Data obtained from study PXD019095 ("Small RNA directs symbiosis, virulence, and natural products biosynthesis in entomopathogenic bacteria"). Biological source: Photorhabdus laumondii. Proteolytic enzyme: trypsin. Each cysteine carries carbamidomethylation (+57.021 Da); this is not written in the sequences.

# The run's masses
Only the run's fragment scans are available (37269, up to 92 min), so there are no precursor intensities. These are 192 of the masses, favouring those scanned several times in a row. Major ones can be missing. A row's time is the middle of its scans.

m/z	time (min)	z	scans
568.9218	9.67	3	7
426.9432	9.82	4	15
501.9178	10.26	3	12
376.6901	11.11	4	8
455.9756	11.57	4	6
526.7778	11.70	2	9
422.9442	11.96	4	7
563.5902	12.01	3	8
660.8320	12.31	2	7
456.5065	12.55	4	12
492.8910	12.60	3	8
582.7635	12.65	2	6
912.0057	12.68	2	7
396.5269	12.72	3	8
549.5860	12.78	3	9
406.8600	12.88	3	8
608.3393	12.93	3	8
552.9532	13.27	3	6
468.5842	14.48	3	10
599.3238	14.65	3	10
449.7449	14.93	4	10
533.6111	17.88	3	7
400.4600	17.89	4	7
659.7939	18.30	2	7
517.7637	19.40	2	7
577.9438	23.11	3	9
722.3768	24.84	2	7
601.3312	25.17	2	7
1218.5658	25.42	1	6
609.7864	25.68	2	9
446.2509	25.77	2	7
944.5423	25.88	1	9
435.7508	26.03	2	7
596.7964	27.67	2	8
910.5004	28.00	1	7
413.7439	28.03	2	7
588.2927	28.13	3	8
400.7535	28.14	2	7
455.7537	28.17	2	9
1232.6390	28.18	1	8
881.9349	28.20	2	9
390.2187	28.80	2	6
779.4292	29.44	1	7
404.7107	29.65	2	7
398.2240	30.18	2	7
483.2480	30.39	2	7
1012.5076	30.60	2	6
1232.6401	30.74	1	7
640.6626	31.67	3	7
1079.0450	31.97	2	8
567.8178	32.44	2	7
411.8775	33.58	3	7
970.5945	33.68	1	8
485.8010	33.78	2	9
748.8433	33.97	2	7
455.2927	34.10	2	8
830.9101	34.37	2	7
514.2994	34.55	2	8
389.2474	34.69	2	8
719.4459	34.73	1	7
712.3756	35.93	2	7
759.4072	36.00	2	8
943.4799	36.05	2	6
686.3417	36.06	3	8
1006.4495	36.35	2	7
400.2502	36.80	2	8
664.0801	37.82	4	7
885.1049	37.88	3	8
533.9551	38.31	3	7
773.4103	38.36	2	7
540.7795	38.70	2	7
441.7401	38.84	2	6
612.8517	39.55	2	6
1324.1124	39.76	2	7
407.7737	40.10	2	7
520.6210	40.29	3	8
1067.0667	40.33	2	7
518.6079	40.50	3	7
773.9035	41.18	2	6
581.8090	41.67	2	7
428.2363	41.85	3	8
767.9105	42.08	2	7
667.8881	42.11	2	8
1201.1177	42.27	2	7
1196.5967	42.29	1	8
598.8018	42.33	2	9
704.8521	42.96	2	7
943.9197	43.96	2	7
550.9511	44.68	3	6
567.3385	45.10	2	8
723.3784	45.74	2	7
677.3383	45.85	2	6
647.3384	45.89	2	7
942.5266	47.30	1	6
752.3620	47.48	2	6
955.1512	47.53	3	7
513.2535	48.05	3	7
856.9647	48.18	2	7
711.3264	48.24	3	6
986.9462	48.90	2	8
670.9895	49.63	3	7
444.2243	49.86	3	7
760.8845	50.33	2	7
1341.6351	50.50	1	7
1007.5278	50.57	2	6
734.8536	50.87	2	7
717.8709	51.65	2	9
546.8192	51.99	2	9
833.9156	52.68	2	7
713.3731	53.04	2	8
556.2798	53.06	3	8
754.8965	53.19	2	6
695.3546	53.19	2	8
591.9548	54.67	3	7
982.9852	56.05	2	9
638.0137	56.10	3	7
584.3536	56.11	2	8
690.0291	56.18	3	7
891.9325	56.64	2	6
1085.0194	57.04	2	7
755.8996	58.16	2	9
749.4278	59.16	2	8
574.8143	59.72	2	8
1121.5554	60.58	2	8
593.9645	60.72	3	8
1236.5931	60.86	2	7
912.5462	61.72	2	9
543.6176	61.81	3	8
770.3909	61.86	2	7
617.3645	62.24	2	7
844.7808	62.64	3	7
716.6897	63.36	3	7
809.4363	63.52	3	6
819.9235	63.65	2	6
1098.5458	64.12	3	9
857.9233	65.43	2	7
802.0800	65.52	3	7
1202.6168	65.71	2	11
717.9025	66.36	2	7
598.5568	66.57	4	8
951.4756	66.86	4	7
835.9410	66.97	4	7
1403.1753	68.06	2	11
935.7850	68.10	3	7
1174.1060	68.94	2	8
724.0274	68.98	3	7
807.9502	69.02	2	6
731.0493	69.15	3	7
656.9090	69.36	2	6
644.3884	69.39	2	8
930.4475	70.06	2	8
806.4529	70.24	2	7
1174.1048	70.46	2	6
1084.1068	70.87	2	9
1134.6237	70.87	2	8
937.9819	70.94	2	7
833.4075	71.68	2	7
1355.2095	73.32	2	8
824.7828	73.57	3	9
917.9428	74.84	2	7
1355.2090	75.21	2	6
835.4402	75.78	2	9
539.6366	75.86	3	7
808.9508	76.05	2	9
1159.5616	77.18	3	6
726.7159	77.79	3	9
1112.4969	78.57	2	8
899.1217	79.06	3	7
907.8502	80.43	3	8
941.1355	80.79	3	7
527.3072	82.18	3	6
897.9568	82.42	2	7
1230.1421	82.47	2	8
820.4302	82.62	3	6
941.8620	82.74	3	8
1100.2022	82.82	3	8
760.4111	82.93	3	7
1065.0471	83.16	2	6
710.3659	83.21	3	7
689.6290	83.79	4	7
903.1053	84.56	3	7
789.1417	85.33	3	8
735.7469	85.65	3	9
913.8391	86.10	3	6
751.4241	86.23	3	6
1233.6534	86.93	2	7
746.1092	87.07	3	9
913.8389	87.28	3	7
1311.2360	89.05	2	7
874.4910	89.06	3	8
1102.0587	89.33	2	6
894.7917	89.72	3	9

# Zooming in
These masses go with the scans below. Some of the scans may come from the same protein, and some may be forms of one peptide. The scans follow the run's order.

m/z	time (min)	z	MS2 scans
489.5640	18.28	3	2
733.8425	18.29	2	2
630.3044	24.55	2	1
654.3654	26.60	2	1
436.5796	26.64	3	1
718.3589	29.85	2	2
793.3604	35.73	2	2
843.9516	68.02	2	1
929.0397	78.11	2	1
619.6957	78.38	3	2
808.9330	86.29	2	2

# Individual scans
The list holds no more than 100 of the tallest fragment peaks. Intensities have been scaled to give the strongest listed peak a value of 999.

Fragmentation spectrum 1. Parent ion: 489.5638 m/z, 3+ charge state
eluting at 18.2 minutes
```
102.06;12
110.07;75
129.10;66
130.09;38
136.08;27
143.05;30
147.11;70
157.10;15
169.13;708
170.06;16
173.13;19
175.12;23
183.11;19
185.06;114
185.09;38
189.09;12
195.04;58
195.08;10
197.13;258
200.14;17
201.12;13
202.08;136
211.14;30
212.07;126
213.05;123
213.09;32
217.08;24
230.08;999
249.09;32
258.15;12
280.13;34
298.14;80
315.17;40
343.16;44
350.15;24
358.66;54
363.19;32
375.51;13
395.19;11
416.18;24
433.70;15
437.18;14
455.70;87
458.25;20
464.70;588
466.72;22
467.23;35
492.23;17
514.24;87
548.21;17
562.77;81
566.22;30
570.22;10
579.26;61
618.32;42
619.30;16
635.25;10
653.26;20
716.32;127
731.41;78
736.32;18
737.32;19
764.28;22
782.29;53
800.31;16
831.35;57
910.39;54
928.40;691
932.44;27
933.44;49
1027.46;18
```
Ions assigned:
y1 +K: 147.11
y3 +SE: 363.19
y4 +E: 492.23
y5 +S: 579.26
y6 +H: 716.32
y6++: 358.66
y7 +D: 831.35
y7++: 416.18
y8 +P: 928.40
y8++: 464.70
y9 +V: 1027.46
y9++: 514.24
y10++ +P: 562.77
y10+++: 375.51
y11++ +I: 619.30
b2 +DN: 230.08
b3 +I: 343.16
y1-H2O: 129.10
y1-NH3: 130.09
y2-H2O: 258.15
y8-H2O: 910.39
y8-H2O++: 455.70
b2-H2O: 212.07
b2-NH3: 213.05
b6-H2O: 618.32
a2: 202.08
a3: 315.17
int PV-CO: 169.13
int PD-CO: 185.09
int SE-CO: 189.09
int PV: 197.13
int IP: 211.14
int PD: 213.09
int SE: 217.08
int PDH: 350.15
int PDHS: 437.18
int PDHSE: 566.22
int PDHSES: 653.26
Imm-E: 102.06
Imm-H: 110.07
Proposed peptide: DNIPVPDHSESEK - near certain
Source protein: 7-cyano-7-deazaguanine synthase (queC, Q7N0M0)

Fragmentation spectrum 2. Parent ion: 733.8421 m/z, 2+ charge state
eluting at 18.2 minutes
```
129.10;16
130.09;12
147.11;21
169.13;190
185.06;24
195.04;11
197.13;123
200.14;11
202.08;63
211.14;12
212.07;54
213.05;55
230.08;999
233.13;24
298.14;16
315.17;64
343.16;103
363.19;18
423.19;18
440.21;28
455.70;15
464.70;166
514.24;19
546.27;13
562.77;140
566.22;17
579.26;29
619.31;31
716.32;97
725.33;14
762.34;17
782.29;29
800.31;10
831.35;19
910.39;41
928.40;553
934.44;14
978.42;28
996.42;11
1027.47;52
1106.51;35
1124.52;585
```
The same neutral mass as scan 1, at another charge and at about the same time. Recurring here: scan 1's y6, y7, y8, y8++, y9, y9++, y10++ and y11++.
Ions assigned:
y1 +K: 147.11
y3 +SE: 363.19
y5 +SE: 579.26
y6 +H: 716.32
y7 +D: 831.35
y8 +P: 928.40
y8++: 464.70
y9 +V: 1027.47
y9++: 514.24
y10 +P: 1124.52
y10++: 562.77
y11++ +I: 619.31
b2 +DN: 230.08
b3 +I: 343.16
b4 +P: 440.21
y1-H2O: 129.10
y1-NH3: 130.09
y8-H2O: 910.39
y8-H2O++: 455.70
y10-H2O: 1106.51
b2-H2O: 212.07
b2-NH3: 213.05
b4-NH3: 423.19
a2: 202.08
a3: 315.17
prec-NH3++: 725.33
int PV-CO: 169.13
int PV: 197.13
int IP: 211.14
int PVPDH: 546.27
int PDHSE: 566.22
Proposed peptide: DNIPVPDHSESEK - near certain
Source protein: 7-cyano-7-deazaguanine synthase (queC, Q7N0M0)

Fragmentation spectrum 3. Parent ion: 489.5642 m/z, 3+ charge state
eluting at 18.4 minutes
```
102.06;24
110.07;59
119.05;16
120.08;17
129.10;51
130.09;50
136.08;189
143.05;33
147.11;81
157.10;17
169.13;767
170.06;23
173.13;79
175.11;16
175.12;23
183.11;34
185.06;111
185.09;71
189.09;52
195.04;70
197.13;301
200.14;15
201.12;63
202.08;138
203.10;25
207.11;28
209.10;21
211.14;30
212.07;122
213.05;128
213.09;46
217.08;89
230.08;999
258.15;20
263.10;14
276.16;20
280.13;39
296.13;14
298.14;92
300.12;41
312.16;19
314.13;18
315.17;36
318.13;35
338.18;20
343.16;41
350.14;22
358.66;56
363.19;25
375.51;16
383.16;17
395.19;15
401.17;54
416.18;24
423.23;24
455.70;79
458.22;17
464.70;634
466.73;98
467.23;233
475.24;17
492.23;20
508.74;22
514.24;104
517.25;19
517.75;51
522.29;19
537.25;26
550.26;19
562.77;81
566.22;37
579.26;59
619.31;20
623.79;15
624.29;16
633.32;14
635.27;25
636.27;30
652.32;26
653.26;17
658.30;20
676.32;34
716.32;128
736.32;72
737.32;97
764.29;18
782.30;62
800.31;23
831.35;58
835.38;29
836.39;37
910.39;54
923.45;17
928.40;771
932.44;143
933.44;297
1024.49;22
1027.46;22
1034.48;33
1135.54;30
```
The same neutral mass as scan 2, in a different charge state and at about the same time. Recurring here: scan 2's y6, y7, y8, y8++, y9, y9++, y10++ and y11++.
Ions assigned:
y1 +K: 147.11
y2 +E: 276.16
y3 +S: 363.19
y4 +E: 492.23
y5 +S: 579.26
y6 +H: 716.32
y6++: 358.66
y7 +D: 831.35
y7++: 416.18
y8 +P: 928.40
y8++: 464.70
y9 +V: 1027.46
y9++: 514.24
y10++ +P: 562.77
y10+++: 375.51
y11++ +I: 619.31
b2 +DN: 230.08
b3 +I: 343.16
y1-H2O: 129.10
y1-NH3: 130.09
y2-H2O: 258.15
y8-H2O: 910.39
y8-H2O++: 455.70
b2-H2O: 212.07
b2-NH3: 213.05
a2: 202.08
a3: 315.17
int PV-CO: 169.13
int PD-CO: 185.09
int SE-CO: 189.09
int PV: 197.13
int IP: 211.14
int PD: 213.09
int SE: 217.08
int VPD: 312.16
int PDH: 350.14
int PDHSE: 566.22
int PDHSES: 653.26
Imm-E: 102.06
Imm-H: 110.07
Proposed peptide: DNIPVPDHSESEK - near certain
Source protein: 7-cyano-7-deazaguanine synthase (queC, Q7N0M0)

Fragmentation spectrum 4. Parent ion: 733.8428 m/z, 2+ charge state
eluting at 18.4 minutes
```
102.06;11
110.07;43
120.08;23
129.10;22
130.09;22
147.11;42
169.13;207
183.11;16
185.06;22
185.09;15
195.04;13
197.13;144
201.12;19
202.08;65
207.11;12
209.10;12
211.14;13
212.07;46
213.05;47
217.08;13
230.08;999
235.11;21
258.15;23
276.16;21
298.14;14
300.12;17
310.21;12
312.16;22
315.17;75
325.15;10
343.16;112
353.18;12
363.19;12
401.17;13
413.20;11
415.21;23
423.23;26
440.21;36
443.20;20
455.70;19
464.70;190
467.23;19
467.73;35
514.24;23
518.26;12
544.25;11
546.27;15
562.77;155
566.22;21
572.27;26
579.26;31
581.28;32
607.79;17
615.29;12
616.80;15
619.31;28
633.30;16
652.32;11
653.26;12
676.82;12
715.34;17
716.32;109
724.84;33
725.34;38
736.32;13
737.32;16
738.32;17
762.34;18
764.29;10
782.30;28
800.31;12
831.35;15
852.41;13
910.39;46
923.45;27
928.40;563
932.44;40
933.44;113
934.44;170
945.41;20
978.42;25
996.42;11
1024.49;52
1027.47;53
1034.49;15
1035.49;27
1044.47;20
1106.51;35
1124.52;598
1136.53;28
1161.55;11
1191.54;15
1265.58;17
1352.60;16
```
Same neutral mass as scan 3, at another charge and at about the same time. The peaks in common include scan 3's y6, y7, y8, y8++, y9, y9++, y10++ and y11++.
Ions assigned:
y1 +K: 147.11
y2 +E: 276.16
y3 +S: 363.19
y5 +SE: 579.26
y6 +H: 716.32
y7 +D: 831.35
y8 +P: 928.40
y8++: 464.70
y9 +V: 1027.47
y9++: 514.24
y10 +P: 1124.52
y10++: 562.77
y11++ +I: 619.31
b2 +DN: 230.08
b3 +I: 343.16
b4 +P: 440.21
b11: 1191.54
y1-H2O: 129.10
y1-NH3: 130.09
y2-H2O: 258.15
y8-H2O: 910.39
y8-H2O++: 455.70
y10-H2O: 1106.51
b2-H2O: 212.07
b2-NH3: 213.05
b3-H2O: 325.15
a2: 202.08
a3: 315.17
prec-H2O++: 724.84
int PV-CO: 169.13
int PV: 197.13
int IP: 211.14
int SE: 217.08
int IPV: 310.21
int VPD: 312.16
int PVPDH: 546.27
int PDHSE: 566.22
int PVPDHS: 633.30
int PDHSES: 653.26
Imm-E: 102.06
Imm-H: 110.07
prec-H2O++ iso1: 725.34
Proposed peptide: DNIPVPDHSESEK - near certain
Source protein: 7-cyano-7-deazaguanine synthase (queC, Q7N0M0)

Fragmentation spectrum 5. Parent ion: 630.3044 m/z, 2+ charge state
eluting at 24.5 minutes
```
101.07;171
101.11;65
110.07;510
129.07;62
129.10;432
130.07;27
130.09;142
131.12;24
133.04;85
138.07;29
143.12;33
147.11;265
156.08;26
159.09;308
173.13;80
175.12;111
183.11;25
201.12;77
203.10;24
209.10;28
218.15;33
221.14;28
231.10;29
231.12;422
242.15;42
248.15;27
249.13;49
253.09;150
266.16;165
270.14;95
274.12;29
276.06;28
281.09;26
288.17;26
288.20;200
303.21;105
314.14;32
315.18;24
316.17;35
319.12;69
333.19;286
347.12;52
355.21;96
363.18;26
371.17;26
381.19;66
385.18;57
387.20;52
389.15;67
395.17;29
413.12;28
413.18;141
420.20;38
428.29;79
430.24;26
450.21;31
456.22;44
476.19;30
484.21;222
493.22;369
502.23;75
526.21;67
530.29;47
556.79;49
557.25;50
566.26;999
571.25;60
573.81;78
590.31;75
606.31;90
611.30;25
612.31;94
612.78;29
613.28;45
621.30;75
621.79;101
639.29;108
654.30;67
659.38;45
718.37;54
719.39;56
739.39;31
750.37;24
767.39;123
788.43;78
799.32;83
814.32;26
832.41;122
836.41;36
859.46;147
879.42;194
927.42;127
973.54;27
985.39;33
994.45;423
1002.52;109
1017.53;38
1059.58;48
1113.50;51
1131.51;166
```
Ions assigned:
y1 +K: 147.11
y2 +W: 333.19
y3 +C: 493.22
y4 +I: 606.31
y5 +L: 719.39
y6 +C: 879.42
y7 +D: 994.45
y8 +H: 1131.51
y8++: 566.26
b2 +KH: 266.16
b3 +D: 381.19
b5 +CL: 654.30
b6 +I: 767.39
b7 +C: 927.42
b8 +W: 1113.50
b8++: 557.25
y1-H2O: 129.10
y1-NH3: 130.09
y2-H2O: 315.18
y2-NH3: 316.17
y3-NH3: 476.19
b2-H2O: 248.15
b2-NH3: 249.13
b3-H2O: 363.18
a1: 101.11
a6: 739.39
prec-H2O++: 621.30
prec-NH3++: 621.79
int HD: 253.09
int CL: 274.12
int DC: 276.06
int CW-CO: 319.12
int CW: 347.12
int CLI: 387.20
int DCL: 389.15
int HDC: 413.12
int DCLI: 502.23
int HDCL: 526.21
Imm-H: 110.07
Imm-C(cam): 133.04
Imm-W: 159.09
Proposed peptide: KHDCLICWK - near certain
Source protein: Tyrosine--tRNA ligase 1 (tyrS1, Q7N3W6)

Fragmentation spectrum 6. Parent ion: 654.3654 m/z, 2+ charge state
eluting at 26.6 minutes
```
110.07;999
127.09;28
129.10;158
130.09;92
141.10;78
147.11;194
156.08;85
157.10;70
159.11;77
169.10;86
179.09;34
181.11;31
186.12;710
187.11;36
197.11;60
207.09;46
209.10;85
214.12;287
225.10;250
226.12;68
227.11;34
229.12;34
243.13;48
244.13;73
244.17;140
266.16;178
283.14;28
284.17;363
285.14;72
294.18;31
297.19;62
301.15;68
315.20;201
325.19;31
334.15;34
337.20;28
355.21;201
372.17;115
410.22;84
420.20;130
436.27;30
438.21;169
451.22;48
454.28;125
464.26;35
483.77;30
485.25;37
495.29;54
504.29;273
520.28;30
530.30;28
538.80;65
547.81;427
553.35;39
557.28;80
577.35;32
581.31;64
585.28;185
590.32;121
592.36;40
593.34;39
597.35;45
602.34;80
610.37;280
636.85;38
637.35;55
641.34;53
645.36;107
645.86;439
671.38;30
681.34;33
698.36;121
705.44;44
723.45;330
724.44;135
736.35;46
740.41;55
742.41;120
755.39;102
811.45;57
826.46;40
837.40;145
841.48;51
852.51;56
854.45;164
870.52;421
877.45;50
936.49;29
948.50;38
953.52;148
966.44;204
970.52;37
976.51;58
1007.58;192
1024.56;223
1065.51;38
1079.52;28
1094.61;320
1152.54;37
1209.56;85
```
Ions assigned:
y1 +K: 147.11
y2 +H: 284.17
y3 +A: 355.21
y4 +V: 454.28
y5 +V: 553.35
y6 +G: 610.37
y7 +L: 723.45
y8 +F: 870.52
y9 +H: 1007.58
y9++: 504.29
y10 +S: 1094.61
y10++: 547.81
y11++ +V: 597.35
b2 +NV: 214.12
b3 +S: 301.15
b4 +H: 438.21
b5 +F: 585.28
b6 +L: 698.36
b7 +G: 755.39
b8 +V: 854.45
b9 +V: 953.52
b10 +A: 1024.56
b11++ +H: 581.31
y1-H2O: 129.10
y1-NH3: 130.09
y2-H2O: 266.16
y3-H2O: 337.20
y4-H2O: 436.27
y6-NH3: 593.34
y10-H2O++: 538.80
b3-H2O: 283.14
b4-H2O: 420.20
b6-NH3: 681.34
b9-NH3: 936.49
a2: 186.12
a4: 410.22
a5: 557.28
a8: 826.46
prec-H2O++: 645.36
prec-NH3++: 645.86
int GV: 157.10
int VS-CO: 159.11
int VS-H2O: 169.10
int AH-CO: 181.11
int VS: 187.11
int SH-CO: 197.11
int SH-H2O: 207.09
int AH: 209.10
int SH: 225.10
int HF: 285.14
int SHF: 372.17
int SHFL: 485.25
Imm-H: 110.07
y7 iso1: 724.44
Proposed peptide: NVSHFLGVVAHK - near certain
Source protein: 7-cyano-7-deazaguanine synthase (queC, Q7N0M0)
Looks chimeric with: QPIEVAEQVPAK, 2+, precursor 654.86. Ions: b2 226.12, y3 315.20, y6 671.38, y7 742.41, y8 841.48, y9 970.52

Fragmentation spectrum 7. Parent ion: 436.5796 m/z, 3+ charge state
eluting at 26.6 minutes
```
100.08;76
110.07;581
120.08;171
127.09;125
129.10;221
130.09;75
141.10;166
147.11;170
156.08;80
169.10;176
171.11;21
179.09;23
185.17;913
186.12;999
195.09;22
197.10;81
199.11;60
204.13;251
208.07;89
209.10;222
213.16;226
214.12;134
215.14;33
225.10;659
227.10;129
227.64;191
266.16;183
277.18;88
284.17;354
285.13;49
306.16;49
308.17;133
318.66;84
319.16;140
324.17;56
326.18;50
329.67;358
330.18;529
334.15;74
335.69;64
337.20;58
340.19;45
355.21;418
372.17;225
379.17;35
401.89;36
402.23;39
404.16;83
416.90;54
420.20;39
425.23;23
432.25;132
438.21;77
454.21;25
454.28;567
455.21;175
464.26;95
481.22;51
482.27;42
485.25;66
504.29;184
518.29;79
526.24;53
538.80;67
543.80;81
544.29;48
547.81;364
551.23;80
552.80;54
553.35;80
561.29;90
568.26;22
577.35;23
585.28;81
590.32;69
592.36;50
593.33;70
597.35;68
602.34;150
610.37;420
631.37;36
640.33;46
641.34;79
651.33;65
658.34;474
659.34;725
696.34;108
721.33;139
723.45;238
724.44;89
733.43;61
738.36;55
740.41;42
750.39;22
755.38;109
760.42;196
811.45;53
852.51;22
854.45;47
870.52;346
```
The same neutral mass as scan 6, in a different charge state and at about the same time. Shared peaks include scan 6's y3, y4, y6, y7, y8, y9++, y10++ and y11++.
Ions assigned:
y1 +K: 147.11
y2 +H: 284.17
y3 +A: 355.21
y4 +V: 454.28
y4++: 227.64
y5++ +V: 277.18
y6 +G: 610.37
y7 +L: 723.45
y8 +F: 870.52
y9++ +H: 504.29
y10++ +S: 547.81
y11++ +V: 597.35
b2 +NV: 214.12
b4 +SH: 438.21
b5 +F: 585.28
b7 +LG: 755.38
b8 +V: 854.45
y1-H2O: 129.10
y1-NH3: 130.09
y2-H2O: 266.16
y3-H2O: 337.20
y10-H2O++: 538.80
b4-H2O: 420.20
b5-NH3: 568.26
b7-NH3: 738.36
a2: 186.12
int VSH-H2O: 306.16
int VAH: 308.17
int VSH: 324.17
int SHF: 372.17
int SHFL: 485.25
Imm-H: 110.07
Imm-F: 120.08
Proposed peptide: NVSHFLGVVAHK - near certain
Source protein: 7-cyano-7-deazaguanine synthase (queC, Q7N0M0)

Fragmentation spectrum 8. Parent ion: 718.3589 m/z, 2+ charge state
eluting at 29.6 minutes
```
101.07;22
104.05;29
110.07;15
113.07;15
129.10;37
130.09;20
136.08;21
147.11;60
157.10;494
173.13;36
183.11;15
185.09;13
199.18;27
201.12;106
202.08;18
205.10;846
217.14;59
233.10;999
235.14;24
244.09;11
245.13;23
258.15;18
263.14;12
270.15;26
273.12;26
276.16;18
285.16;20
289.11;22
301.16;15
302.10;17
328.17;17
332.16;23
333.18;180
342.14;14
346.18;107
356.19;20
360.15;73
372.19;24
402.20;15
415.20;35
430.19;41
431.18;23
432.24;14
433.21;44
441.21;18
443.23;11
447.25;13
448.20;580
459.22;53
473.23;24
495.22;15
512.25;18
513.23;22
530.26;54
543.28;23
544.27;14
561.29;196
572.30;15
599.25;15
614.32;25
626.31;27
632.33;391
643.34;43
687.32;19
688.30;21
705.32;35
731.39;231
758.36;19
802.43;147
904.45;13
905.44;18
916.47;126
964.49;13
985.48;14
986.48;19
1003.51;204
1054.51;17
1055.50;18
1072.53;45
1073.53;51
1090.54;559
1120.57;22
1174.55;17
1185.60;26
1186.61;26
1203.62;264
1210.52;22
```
Ions assigned:
y1 +K: 147.11
y2 +E: 276.16
y3 +G: 333.18
y4 +N(+0.98): 448.20
y5 +I: 561.29
y6 +A: 632.33
y7 +V: 731.39
y8 +A: 802.43
y9 +N: 916.47
y10 +S: 1003.51
y11 +S: 1090.54
y12 +I: 1203.62
b2 +TM: 233.10
b3 +I: 346.18
b4 +S: 433.21
b7 +SNA: 705.32
y1-H2O: 129.10
y1-NH3: 130.09
y2-H2O: 258.15
y4-H2O: 430.19
y4-NH3: 431.18
y5-H2O: 543.28
y6-H2O: 614.32
y10-NH3: 986.48
y11-H2O: 1072.53
b3-H2O: 328.17
b4-H2O: 415.20
b7-H2O: 687.32
b7-NH3: 688.30
a2: 205.10
int IS-CO: 173.13
int IS-H2O: 183.11
int IS: 201.12
int SN: 202.08
int MI-CO: 217.14
int MI: 245.13
int SNA: 273.12
int NAV: 285.16
int SSN: 289.11
int N(+0.98)GE: 302.10
int MIS: 332.16
int NAVA: 356.19
int SSNA: 360.15
int SNAV: 372.19
int ISSN: 402.20
Imm-M: 104.05
y11-H2O iso1: 1073.53
Proposed peptide: TMISSNAVAIN(+0.98)GEK - near certain
Source protein: Tyrosine--tRNA ligase 1 (tyrS1, Q7N3W6)

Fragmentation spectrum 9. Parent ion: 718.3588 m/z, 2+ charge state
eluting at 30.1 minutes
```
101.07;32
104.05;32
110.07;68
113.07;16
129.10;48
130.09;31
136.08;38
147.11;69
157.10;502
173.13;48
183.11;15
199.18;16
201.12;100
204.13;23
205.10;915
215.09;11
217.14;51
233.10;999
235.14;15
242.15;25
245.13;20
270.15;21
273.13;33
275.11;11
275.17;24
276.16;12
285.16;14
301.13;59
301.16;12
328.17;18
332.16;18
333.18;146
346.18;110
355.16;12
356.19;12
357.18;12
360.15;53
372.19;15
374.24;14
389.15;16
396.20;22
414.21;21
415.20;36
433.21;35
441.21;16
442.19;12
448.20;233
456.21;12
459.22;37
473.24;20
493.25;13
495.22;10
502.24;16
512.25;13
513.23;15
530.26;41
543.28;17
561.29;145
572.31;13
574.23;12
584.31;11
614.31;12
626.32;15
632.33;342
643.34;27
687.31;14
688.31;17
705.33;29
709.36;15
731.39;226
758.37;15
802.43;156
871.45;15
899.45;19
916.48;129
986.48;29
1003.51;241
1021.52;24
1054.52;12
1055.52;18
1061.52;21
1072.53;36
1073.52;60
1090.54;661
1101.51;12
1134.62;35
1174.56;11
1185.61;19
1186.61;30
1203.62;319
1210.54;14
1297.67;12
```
The same precursor as scan 8. The peaks in common include scan 8's y5, y6, y7, y8, y9, y10, y11 and y12.
Ions assigned:
y1 +K: 147.11
y2 +E: 276.16
y3 +G: 333.18
y4 +N(+0.98): 448.20
y5 +I: 561.29
y6 +A: 632.33
y7 +V: 731.39
y8 +A: 802.43
y9 +N: 916.48
y10 +S: 1003.51
y11 +S: 1090.54
y12 +I: 1203.62
b2 +TM: 233.10
b3 +I: 346.18
b4 +S: 433.21
b7 +SNA: 705.33
y1-H2O: 129.10
y1-NH3: 130.09
y5-H2O: 543.28
y6-H2O: 614.31
y9-NH3: 899.45
y10-NH3: 986.48
y10-H2O++: 493.25
y11-H2O: 1072.53
y11-NH3: 1073.52
y12-H2O: 1185.61
y12-NH3: 1186.61
b2-H2O: 215.09
b3-H2O: 328.17
b4-H2O: 415.20
b7-H2O: 687.31
a2: 205.10
prec-H2O++: 709.36
int IS-CO: 173.13
int IS-H2O: 183.11
int IS: 201.12
int MI-CO: 217.14
int AVA: 242.15
int MI: 245.13
int NAV: 285.16
int MIS: 332.16
int NAVA: 356.19
int AIN(+0.98)G: 357.18
int SSNA: 360.15
int SNAV: 372.19
Imm-M: 104.05
Proposed peptide: TMISSNAVAIN(+0.98)GEK - near certain
Source protein: Tyrosine--tRNA ligase 1 (tyrS1, Q7N3W6)

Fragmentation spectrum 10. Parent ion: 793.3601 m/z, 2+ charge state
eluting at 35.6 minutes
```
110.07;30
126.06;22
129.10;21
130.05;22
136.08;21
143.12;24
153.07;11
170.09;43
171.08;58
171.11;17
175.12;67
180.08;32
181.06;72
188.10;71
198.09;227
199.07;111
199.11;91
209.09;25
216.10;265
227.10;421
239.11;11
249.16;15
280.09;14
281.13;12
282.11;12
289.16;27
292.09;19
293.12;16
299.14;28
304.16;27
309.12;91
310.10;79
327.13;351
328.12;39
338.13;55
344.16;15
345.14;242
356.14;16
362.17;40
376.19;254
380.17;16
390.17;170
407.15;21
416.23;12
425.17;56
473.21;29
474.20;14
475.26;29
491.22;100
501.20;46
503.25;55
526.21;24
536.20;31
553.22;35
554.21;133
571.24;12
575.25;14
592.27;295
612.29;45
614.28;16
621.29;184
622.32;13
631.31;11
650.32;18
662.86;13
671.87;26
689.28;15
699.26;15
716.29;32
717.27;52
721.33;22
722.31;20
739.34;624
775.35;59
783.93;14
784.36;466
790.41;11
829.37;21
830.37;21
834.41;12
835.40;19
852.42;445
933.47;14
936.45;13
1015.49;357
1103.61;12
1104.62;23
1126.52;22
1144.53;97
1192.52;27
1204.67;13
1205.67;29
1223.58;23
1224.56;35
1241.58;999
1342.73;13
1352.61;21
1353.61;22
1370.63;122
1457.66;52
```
Ions assigned:
y1 +R: 175.12
y2 +N: 289.16
y3 +S: 376.19
y4 +D: 491.22
y5 +T: 592.27
y6 +F: 739.34
y7 +L: 852.42
y8 +Y: 1015.49
y9 +E: 1144.53
y10 +P: 1241.58
y10++: 621.29
y11 +E: 1370.63
y12 +S: 1457.66
b2 +QS: 216.10
b3 +E: 345.14
b5 +PE: 571.24
y4-H2O: 473.21
y4-NH3: 474.20
y5-NH3: 575.25
y6-H2O: 721.33
y6-NH3: 722.31
y7-H2O: 834.41
y7-NH3: 835.40
y9-H2O: 1126.52
y10-H2O: 1223.58
y10-NH3: 1224.56
y10-H2O++: 612.29
y11-H2O: 1352.61
y11-NH3: 1353.61
b2-H2O: 198.09
b2-NH3: 199.07
b3-H2O: 327.13
b3-NH3: 328.12
b4-NH3: 425.17
b5-H2O: 553.22
b5-NH3: 554.21
b6-H2O: 716.29
b6-NH3: 717.27
b7-H2O: 829.37
b7-NH3: 830.37
b10-H2O: 1192.52
a2: 188.10
prec-H2O++: 784.36
int EP-CO: 199.11
int EP-H2O: 209.09
int EP: 227.10
int EY: 293.12
int EPE-H2O: 338.13
int EPE: 356.14
int PEY: 390.17
int PEYL: 503.25
int PEYLF: 650.32
Imm-Y: 136.08
Proposed peptide: QSEPEYLFTDSNR - near certain
Source protein: Tyrosine--tRNA ligase 1 (tyrS1, Q7N3W6)

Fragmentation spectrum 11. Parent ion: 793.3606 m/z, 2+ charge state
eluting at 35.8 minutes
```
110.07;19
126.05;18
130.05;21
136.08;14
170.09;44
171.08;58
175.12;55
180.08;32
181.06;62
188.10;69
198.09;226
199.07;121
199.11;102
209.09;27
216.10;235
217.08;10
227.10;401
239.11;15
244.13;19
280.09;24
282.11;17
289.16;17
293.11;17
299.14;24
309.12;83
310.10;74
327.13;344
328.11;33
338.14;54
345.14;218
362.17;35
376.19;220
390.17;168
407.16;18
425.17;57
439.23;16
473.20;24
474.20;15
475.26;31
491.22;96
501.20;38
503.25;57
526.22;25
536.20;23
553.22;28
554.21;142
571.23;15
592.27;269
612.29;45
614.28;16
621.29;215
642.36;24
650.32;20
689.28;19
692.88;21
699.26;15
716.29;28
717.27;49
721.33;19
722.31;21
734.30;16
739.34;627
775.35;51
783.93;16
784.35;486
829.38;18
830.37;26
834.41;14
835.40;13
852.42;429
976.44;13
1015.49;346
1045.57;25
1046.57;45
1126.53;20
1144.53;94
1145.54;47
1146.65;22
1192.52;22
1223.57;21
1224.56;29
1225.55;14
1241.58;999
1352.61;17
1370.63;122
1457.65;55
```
Same precursor as scan 10 and at about the same time. Shared peaks include scan 10's y6, y7, y8, y9, y10, y10++, y11 and y12.
Ions assigned:
y1 +R: 175.12
y2 +N: 289.16
y3 +S: 376.19
y4 +D: 491.22
y5 +T: 592.27
y6 +F: 739.34
y7 +L: 852.42
y8 +Y: 1015.49
y9 +E: 1144.53
y10 +P: 1241.58
y10++: 621.29
y11 +E: 1370.63
y12 +S: 1457.65
b2 +QS: 216.10
b3 +E: 345.14
b5 +PE: 571.23
b6 +Y: 734.30
y4-H2O: 473.20
y6-H2O: 721.33
y6-NH3: 722.31
y7-H2O: 834.41
y7-NH3: 835.40
y9-H2O: 1126.53
y10-H2O: 1223.57
y10-NH3: 1224.56
y10-H2O++: 612.29
y11-H2O: 1352.61
b2-H2O: 198.09
b2-NH3: 199.07
b3-H2O: 327.13
b3-NH3: 328.11
b4-NH3: 425.17
b5-H2O: 553.22
b5-NH3: 554.21
b6-H2O: 716.29
b6-NH3: 717.27
b7-H2O: 829.38
b8-H2O: 976.44
b10-H2O: 1192.52
a2: 188.10
prec-H2O++: 784.35
int EP-CO: 199.11
int EP-H2O: 209.09
int SE: 217.08
int EP: 227.10
int EY: 293.11
int PEY: 390.17
int PEYL: 503.25
int PEYLF: 650.32
Imm-Y: 136.08
y4-H2O iso1: 474.20
y9 iso1: 1145.54
y10-NH3 iso1: 1225.55
Proposed peptide: QSEPEYLFTDSNR - near certain
Source protein: Tyrosine--tRNA ligase 1 (tyrS1, Q7N3W6)

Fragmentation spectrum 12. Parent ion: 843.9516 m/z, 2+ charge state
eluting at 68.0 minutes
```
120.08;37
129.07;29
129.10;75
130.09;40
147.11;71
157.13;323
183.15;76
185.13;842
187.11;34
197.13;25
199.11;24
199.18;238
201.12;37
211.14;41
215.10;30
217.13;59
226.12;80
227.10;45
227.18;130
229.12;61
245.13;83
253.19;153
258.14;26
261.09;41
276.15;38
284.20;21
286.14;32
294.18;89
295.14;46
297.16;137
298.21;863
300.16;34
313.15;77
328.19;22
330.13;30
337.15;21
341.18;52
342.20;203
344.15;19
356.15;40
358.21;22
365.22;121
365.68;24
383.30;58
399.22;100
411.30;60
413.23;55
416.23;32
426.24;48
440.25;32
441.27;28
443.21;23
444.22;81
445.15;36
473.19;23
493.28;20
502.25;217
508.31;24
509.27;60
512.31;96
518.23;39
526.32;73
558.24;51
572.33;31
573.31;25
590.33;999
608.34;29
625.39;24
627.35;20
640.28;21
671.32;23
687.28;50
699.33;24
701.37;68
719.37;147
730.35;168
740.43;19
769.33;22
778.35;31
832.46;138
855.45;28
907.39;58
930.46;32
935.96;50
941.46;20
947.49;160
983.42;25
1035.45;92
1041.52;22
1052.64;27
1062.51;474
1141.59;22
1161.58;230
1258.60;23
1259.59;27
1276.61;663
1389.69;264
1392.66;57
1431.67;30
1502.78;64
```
Ions assigned:
y1 +K: 147.11
y2 +F: 294.18
y3 +A: 365.22
y4 +Q: 493.28
y5 +P: 590.33
y6 +E: 719.37
y7 +L: 832.46
y8 +D: 947.49
y9 +D: 1062.51
y10 +V: 1161.58
y11 +D: 1276.61
y12 +I: 1389.69
y13 +L: 1502.78
b2 +AL: 185.13
b3 +L: 298.21
b4 +I: 411.30
b5 +D: 526.32
b6 +V: 625.39
b8 +DD: 855.45
y1-H2O: 129.10
y1-NH3: 130.09
y6-H2O: 701.37
y8-NH3: 930.46
y11-H2O: 1258.60
y11-NH3: 1259.59
b5-H2O: 508.31
a2: 157.13
a4: 383.30
int DV-CO: 187.11
int EP-CO: 199.11
int LL-CO: 199.18
int ID-CO: 201.12
int DV: 215.10
int PQ: 226.12
int EP: 227.10
int LL: 227.18
int ID: 229.12
int PQA: 297.16
int IDV: 328.19
int DVD: 330.13
int LID: 342.20
int DDL: 344.15
int LIDV: 441.27
int IDVD: 443.21
int PQAF: 444.22
int DVDD: 445.15
int DDLE: 473.19
Imm-F: 120.08
Proposed peptide: ALLIDVDDLEPQAFK - near certain
Source protein: Uncharacterized protein (GPY51_16045, A0A6L9JUM7)

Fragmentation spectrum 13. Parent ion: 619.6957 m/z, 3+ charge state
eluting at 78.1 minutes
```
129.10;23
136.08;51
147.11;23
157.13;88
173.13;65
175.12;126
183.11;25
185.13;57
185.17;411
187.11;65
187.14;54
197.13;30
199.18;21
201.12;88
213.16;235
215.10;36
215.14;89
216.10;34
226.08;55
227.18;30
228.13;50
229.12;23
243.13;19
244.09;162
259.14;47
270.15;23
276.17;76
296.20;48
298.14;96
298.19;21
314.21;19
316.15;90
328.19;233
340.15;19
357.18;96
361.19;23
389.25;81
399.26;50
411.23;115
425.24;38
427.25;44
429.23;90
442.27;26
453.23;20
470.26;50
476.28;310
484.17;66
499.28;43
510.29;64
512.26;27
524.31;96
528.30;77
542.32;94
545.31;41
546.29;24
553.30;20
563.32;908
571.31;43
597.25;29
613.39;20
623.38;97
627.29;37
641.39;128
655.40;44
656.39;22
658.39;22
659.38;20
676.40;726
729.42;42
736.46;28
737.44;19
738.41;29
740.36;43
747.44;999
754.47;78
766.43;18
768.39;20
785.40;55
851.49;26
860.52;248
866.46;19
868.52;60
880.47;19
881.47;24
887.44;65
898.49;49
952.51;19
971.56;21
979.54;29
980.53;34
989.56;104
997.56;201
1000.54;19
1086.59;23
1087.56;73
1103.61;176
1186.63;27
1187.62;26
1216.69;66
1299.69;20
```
Ions assigned:
y1 +R: 175.12
y2 +T: 276.17
y3 +L: 389.25
y4 +S: 476.28
y5 +S: 563.32
y6 +L: 676.40
y7 +A: 747.44
y8 +L: 860.52
y9 +E: 989.56
y10 +N: 1103.61
y11 +L: 1216.69
b2 +VL: 213.16
b3 +D: 328.19
b5 +VT: 528.30
b6 +L: 641.39
b7 +L: 754.47
b8 +N: 868.52
b9 +E: 997.56
y2-NH3: 259.14
y5-H2O: 545.31
y5-NH3: 546.29
y6-H2O: 658.39
y6-NH3: 659.38
y7-H2O: 729.42
y9-H2O: 971.56
y12-H2O++: 656.39
b5-H2O: 510.29
b6-H2O: 623.38
b7-H2O: 736.46
b8-NH3: 851.49
b9-H2O: 979.54
b9-NH3: 980.53
a2: 185.17
a6: 613.39
int LA-CO: 157.13
int VT-CO: 173.13
int VT-H2O: 183.11
int LA: 185.13
int DV-CO: 187.11
int TL-CO: 187.14
int TL-H2O: 197.13
int LL-CO: 199.18
int VT: 201.12
int DV: 215.10
int TL: 215.14
int NE-CO: 216.10
int NE-H2O: 226.08
int LL: 227.18
int LN: 228.13
int LD: 229.12
int EL: 243.13
int NE: 244.09
int VTL-H2O: 296.20
int DVT-H2O: 298.14
int VTL: 314.21
int DVT: 316.15
int LNE: 357.18
int LDVT: 429.23
int TLLN: 442.27
int LLNE: 470.26
Proposed peptide: VLDVTLLNELALSSLTR - near certain
Source protein: 7-cyano-7-deazaguanine synthase (queC, Q7N0M0)

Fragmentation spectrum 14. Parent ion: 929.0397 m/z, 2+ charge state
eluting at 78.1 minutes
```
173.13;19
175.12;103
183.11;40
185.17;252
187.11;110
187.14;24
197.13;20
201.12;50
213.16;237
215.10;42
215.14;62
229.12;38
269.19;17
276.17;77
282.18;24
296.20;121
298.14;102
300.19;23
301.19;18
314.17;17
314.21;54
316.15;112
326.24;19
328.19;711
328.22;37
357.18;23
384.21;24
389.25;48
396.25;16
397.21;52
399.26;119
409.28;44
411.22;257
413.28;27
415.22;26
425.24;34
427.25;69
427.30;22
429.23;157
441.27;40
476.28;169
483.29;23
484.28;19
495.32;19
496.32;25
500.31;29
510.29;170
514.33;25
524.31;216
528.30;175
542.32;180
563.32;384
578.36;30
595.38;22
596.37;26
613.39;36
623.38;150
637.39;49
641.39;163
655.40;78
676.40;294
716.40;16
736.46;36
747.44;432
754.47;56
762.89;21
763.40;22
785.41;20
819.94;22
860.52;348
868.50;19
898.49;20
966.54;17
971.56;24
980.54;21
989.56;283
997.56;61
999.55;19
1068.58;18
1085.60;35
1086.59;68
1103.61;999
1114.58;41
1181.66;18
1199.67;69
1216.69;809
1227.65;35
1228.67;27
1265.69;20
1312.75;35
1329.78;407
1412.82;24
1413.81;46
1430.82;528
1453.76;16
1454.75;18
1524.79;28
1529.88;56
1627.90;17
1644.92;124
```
The same neutral mass as scan 13, in a different charge state and at about the same time. Recurring here: that scan's y4, y5, y6, y7, y8, y9, y10 and y11.
Ions assigned:
y1 +R: 175.12
y2 +T: 276.17
y3 +L: 389.25
y4 +S: 476.28
y5 +S: 563.32
y6 +L: 676.40
y7 +A: 747.44
y8 +L: 860.52
y9 +E: 989.56
y10 +N: 1103.61
y11 +L: 1216.69
y12 +L: 1329.78
y13 +T: 1430.82
y14 +V: 1529.88
y15 +D: 1644.92
b2 +VL: 213.16
b3 +D: 328.19
b5 +VT: 528.30
b6 +L: 641.39
b7 +L: 754.47
b9 +NE: 997.56
y9-H2O: 971.56
y10-H2O: 1085.60
y10-NH3: 1086.59
y11-NH3: 1199.67
y12-NH3: 1312.75
y13-H2O: 1412.82
y15-NH3: 1627.90
b5-H2O: 510.29
b6-H2O: 623.38
b7-H2O: 736.46
a2: 185.17
a3: 300.19
a5: 500.31
a6: 613.39
int VT-CO: 173.13
int VT-H2O: 183.11
int TL-CO: 187.14
int TL-H2O: 197.13
int VT: 201.12
int DV: 215.10
int TL: 215.14
int LD: 229.12
int VTL-H2O: 296.20
int DVT-H2O: 298.14
int ELA: 314.17
int VTL: 314.21
int DVT: 316.15
int TLL: 328.22
int LNE: 357.18
int VTLL: 427.30
int LDVT: 429.23
Proposed peptide: VLDVTLLNELALSSLTR - near certain
Source protein: 7-cyano-7-deazaguanine synthase (queC, Q7N0M0)
Looks chimeric with: VSTDEESGQTIIAGMGELHLDVLVDR, 3+, precursor 928.80. Ions: b2 187.11, y6 716.40, y8 966.54, y11 1265.69, y13 1453.76, y14 1524.79

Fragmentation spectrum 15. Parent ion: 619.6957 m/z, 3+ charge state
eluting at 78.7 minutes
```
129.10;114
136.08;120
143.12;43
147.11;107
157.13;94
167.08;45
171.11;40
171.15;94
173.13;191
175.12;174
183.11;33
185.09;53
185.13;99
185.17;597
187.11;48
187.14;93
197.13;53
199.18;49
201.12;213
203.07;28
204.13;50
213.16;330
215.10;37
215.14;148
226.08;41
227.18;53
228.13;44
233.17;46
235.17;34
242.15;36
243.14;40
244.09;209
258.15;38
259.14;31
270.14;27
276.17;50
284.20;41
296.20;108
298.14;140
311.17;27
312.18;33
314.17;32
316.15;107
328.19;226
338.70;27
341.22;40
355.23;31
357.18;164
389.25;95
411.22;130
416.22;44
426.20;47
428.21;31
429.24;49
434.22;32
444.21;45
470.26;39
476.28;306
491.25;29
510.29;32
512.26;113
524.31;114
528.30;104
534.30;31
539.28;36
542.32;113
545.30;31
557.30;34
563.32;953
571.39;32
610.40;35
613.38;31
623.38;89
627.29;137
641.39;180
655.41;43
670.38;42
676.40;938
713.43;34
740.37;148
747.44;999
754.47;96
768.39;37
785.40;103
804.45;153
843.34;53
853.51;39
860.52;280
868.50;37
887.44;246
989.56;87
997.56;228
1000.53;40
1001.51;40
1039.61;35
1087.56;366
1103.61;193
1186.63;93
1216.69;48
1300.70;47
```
Same precursor as scan 13. Recurring here: that scan's y4, y5, y6, y7, y8, y9, y10 and y11.
Ions assigned:
y1 +R: 175.12
y2 +T: 276.17
y3 +L: 389.25
y4 +S: 476.28
y5 +S: 563.32
y6 +L: 676.40
y6++: 338.70
y7 +A: 747.44
y8 +L: 860.52
y9 +E: 989.56
y10 +N: 1103.61
y11 +L: 1216.69
b2 +VL: 213.16
b3 +D: 328.19
b5 +VT: 528.30
b6 +L: 641.39
b7 +L: 754.47
b9 +NE: 997.56
y2-NH3: 259.14
y5-H2O: 545.30
b5-H2O: 510.29
b6-H2O: 623.38
a2: 185.17
int LA-CO: 157.13
int VT-CO: 173.13
int VT-H2O: 183.11
int LA: 185.13
int DV-CO: 187.11
int TL-CO: 187.14
int TL-H2O: 197.13
int LL-CO: 199.18
int VT: 201.12
int DV: 215.10
int TL: 215.14
int NE-H2O: 226.08
int LL: 227.18
int LN: 228.13
int EL: 243.14
int NE: 244.09
int DVT-H2O: 298.14
int ELA: 314.17
int DVT: 316.15
int LLN: 341.22
int LNE: 357.18
int NELA: 428.21
int LDVT: 429.24
int LLNE: 470.26
Proposed peptide: VLDVTLLNELALSSLTR - near certain
Source protein: 7-cyano-7-deazaguanine synthase (queC, Q7N0M0)

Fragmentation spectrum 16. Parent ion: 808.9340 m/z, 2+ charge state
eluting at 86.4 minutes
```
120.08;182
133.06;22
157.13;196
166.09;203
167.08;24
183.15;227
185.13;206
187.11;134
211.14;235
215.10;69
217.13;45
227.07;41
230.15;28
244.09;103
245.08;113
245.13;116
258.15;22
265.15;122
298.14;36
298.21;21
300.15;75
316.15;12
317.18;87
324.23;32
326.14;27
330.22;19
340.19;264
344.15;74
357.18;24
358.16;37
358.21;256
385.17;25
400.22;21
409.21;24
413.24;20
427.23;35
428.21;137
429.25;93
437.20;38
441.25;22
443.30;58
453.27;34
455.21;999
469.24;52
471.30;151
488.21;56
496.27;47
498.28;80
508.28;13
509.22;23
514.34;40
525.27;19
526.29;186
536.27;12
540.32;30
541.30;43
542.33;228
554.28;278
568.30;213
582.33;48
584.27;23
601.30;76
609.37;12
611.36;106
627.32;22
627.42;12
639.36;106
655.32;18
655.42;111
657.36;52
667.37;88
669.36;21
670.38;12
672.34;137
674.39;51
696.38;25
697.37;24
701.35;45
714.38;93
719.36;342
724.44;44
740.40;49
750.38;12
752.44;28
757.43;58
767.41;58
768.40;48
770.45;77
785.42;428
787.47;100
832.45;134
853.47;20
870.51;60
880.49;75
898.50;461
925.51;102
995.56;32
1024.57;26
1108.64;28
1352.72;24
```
Ions assigned: none made
Proposed peptide: unknown

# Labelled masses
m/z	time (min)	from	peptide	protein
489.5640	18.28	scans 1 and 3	DNIPVPDHSESEK	queC
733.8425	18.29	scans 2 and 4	DNIPVPDHSESEK	queC
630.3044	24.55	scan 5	KHDCLICWK	tyrS1
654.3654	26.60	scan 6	NVSHFLGVVAHK	queC
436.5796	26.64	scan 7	NVSHFLGVVAHK	queC
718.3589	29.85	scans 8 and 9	TMISSNAVAIN(+0.98)GEK	tyrS1
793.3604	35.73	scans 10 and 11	QSEPEYLFTDSNR	tyrS1
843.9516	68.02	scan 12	ALLIDVDDLEPQAFK	Uncharacterized protein (A0A6L9JUM7)
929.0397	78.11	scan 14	VLDVTLLNELALSSLTR	queC
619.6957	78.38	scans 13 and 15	VLDVTLLNELALSSLTR	queC
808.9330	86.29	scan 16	unassigned	-

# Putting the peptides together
- Scans 1, 2, 3, 4, 6, 7, 13, 14 and 15: 3 peptides of 7-cyano-7-deazaguanine synthase (queC, Q7N0M0). These scans cover residues 48-89 of its 232 residues.
- Scans 5, 8, 9, 10 and 11: 3 peptides of Tyrosine--tRNA ligase 1 (tyrS1, Q7N3W6). These scans cover residues 377-403 and 416-424 of its 424 residues.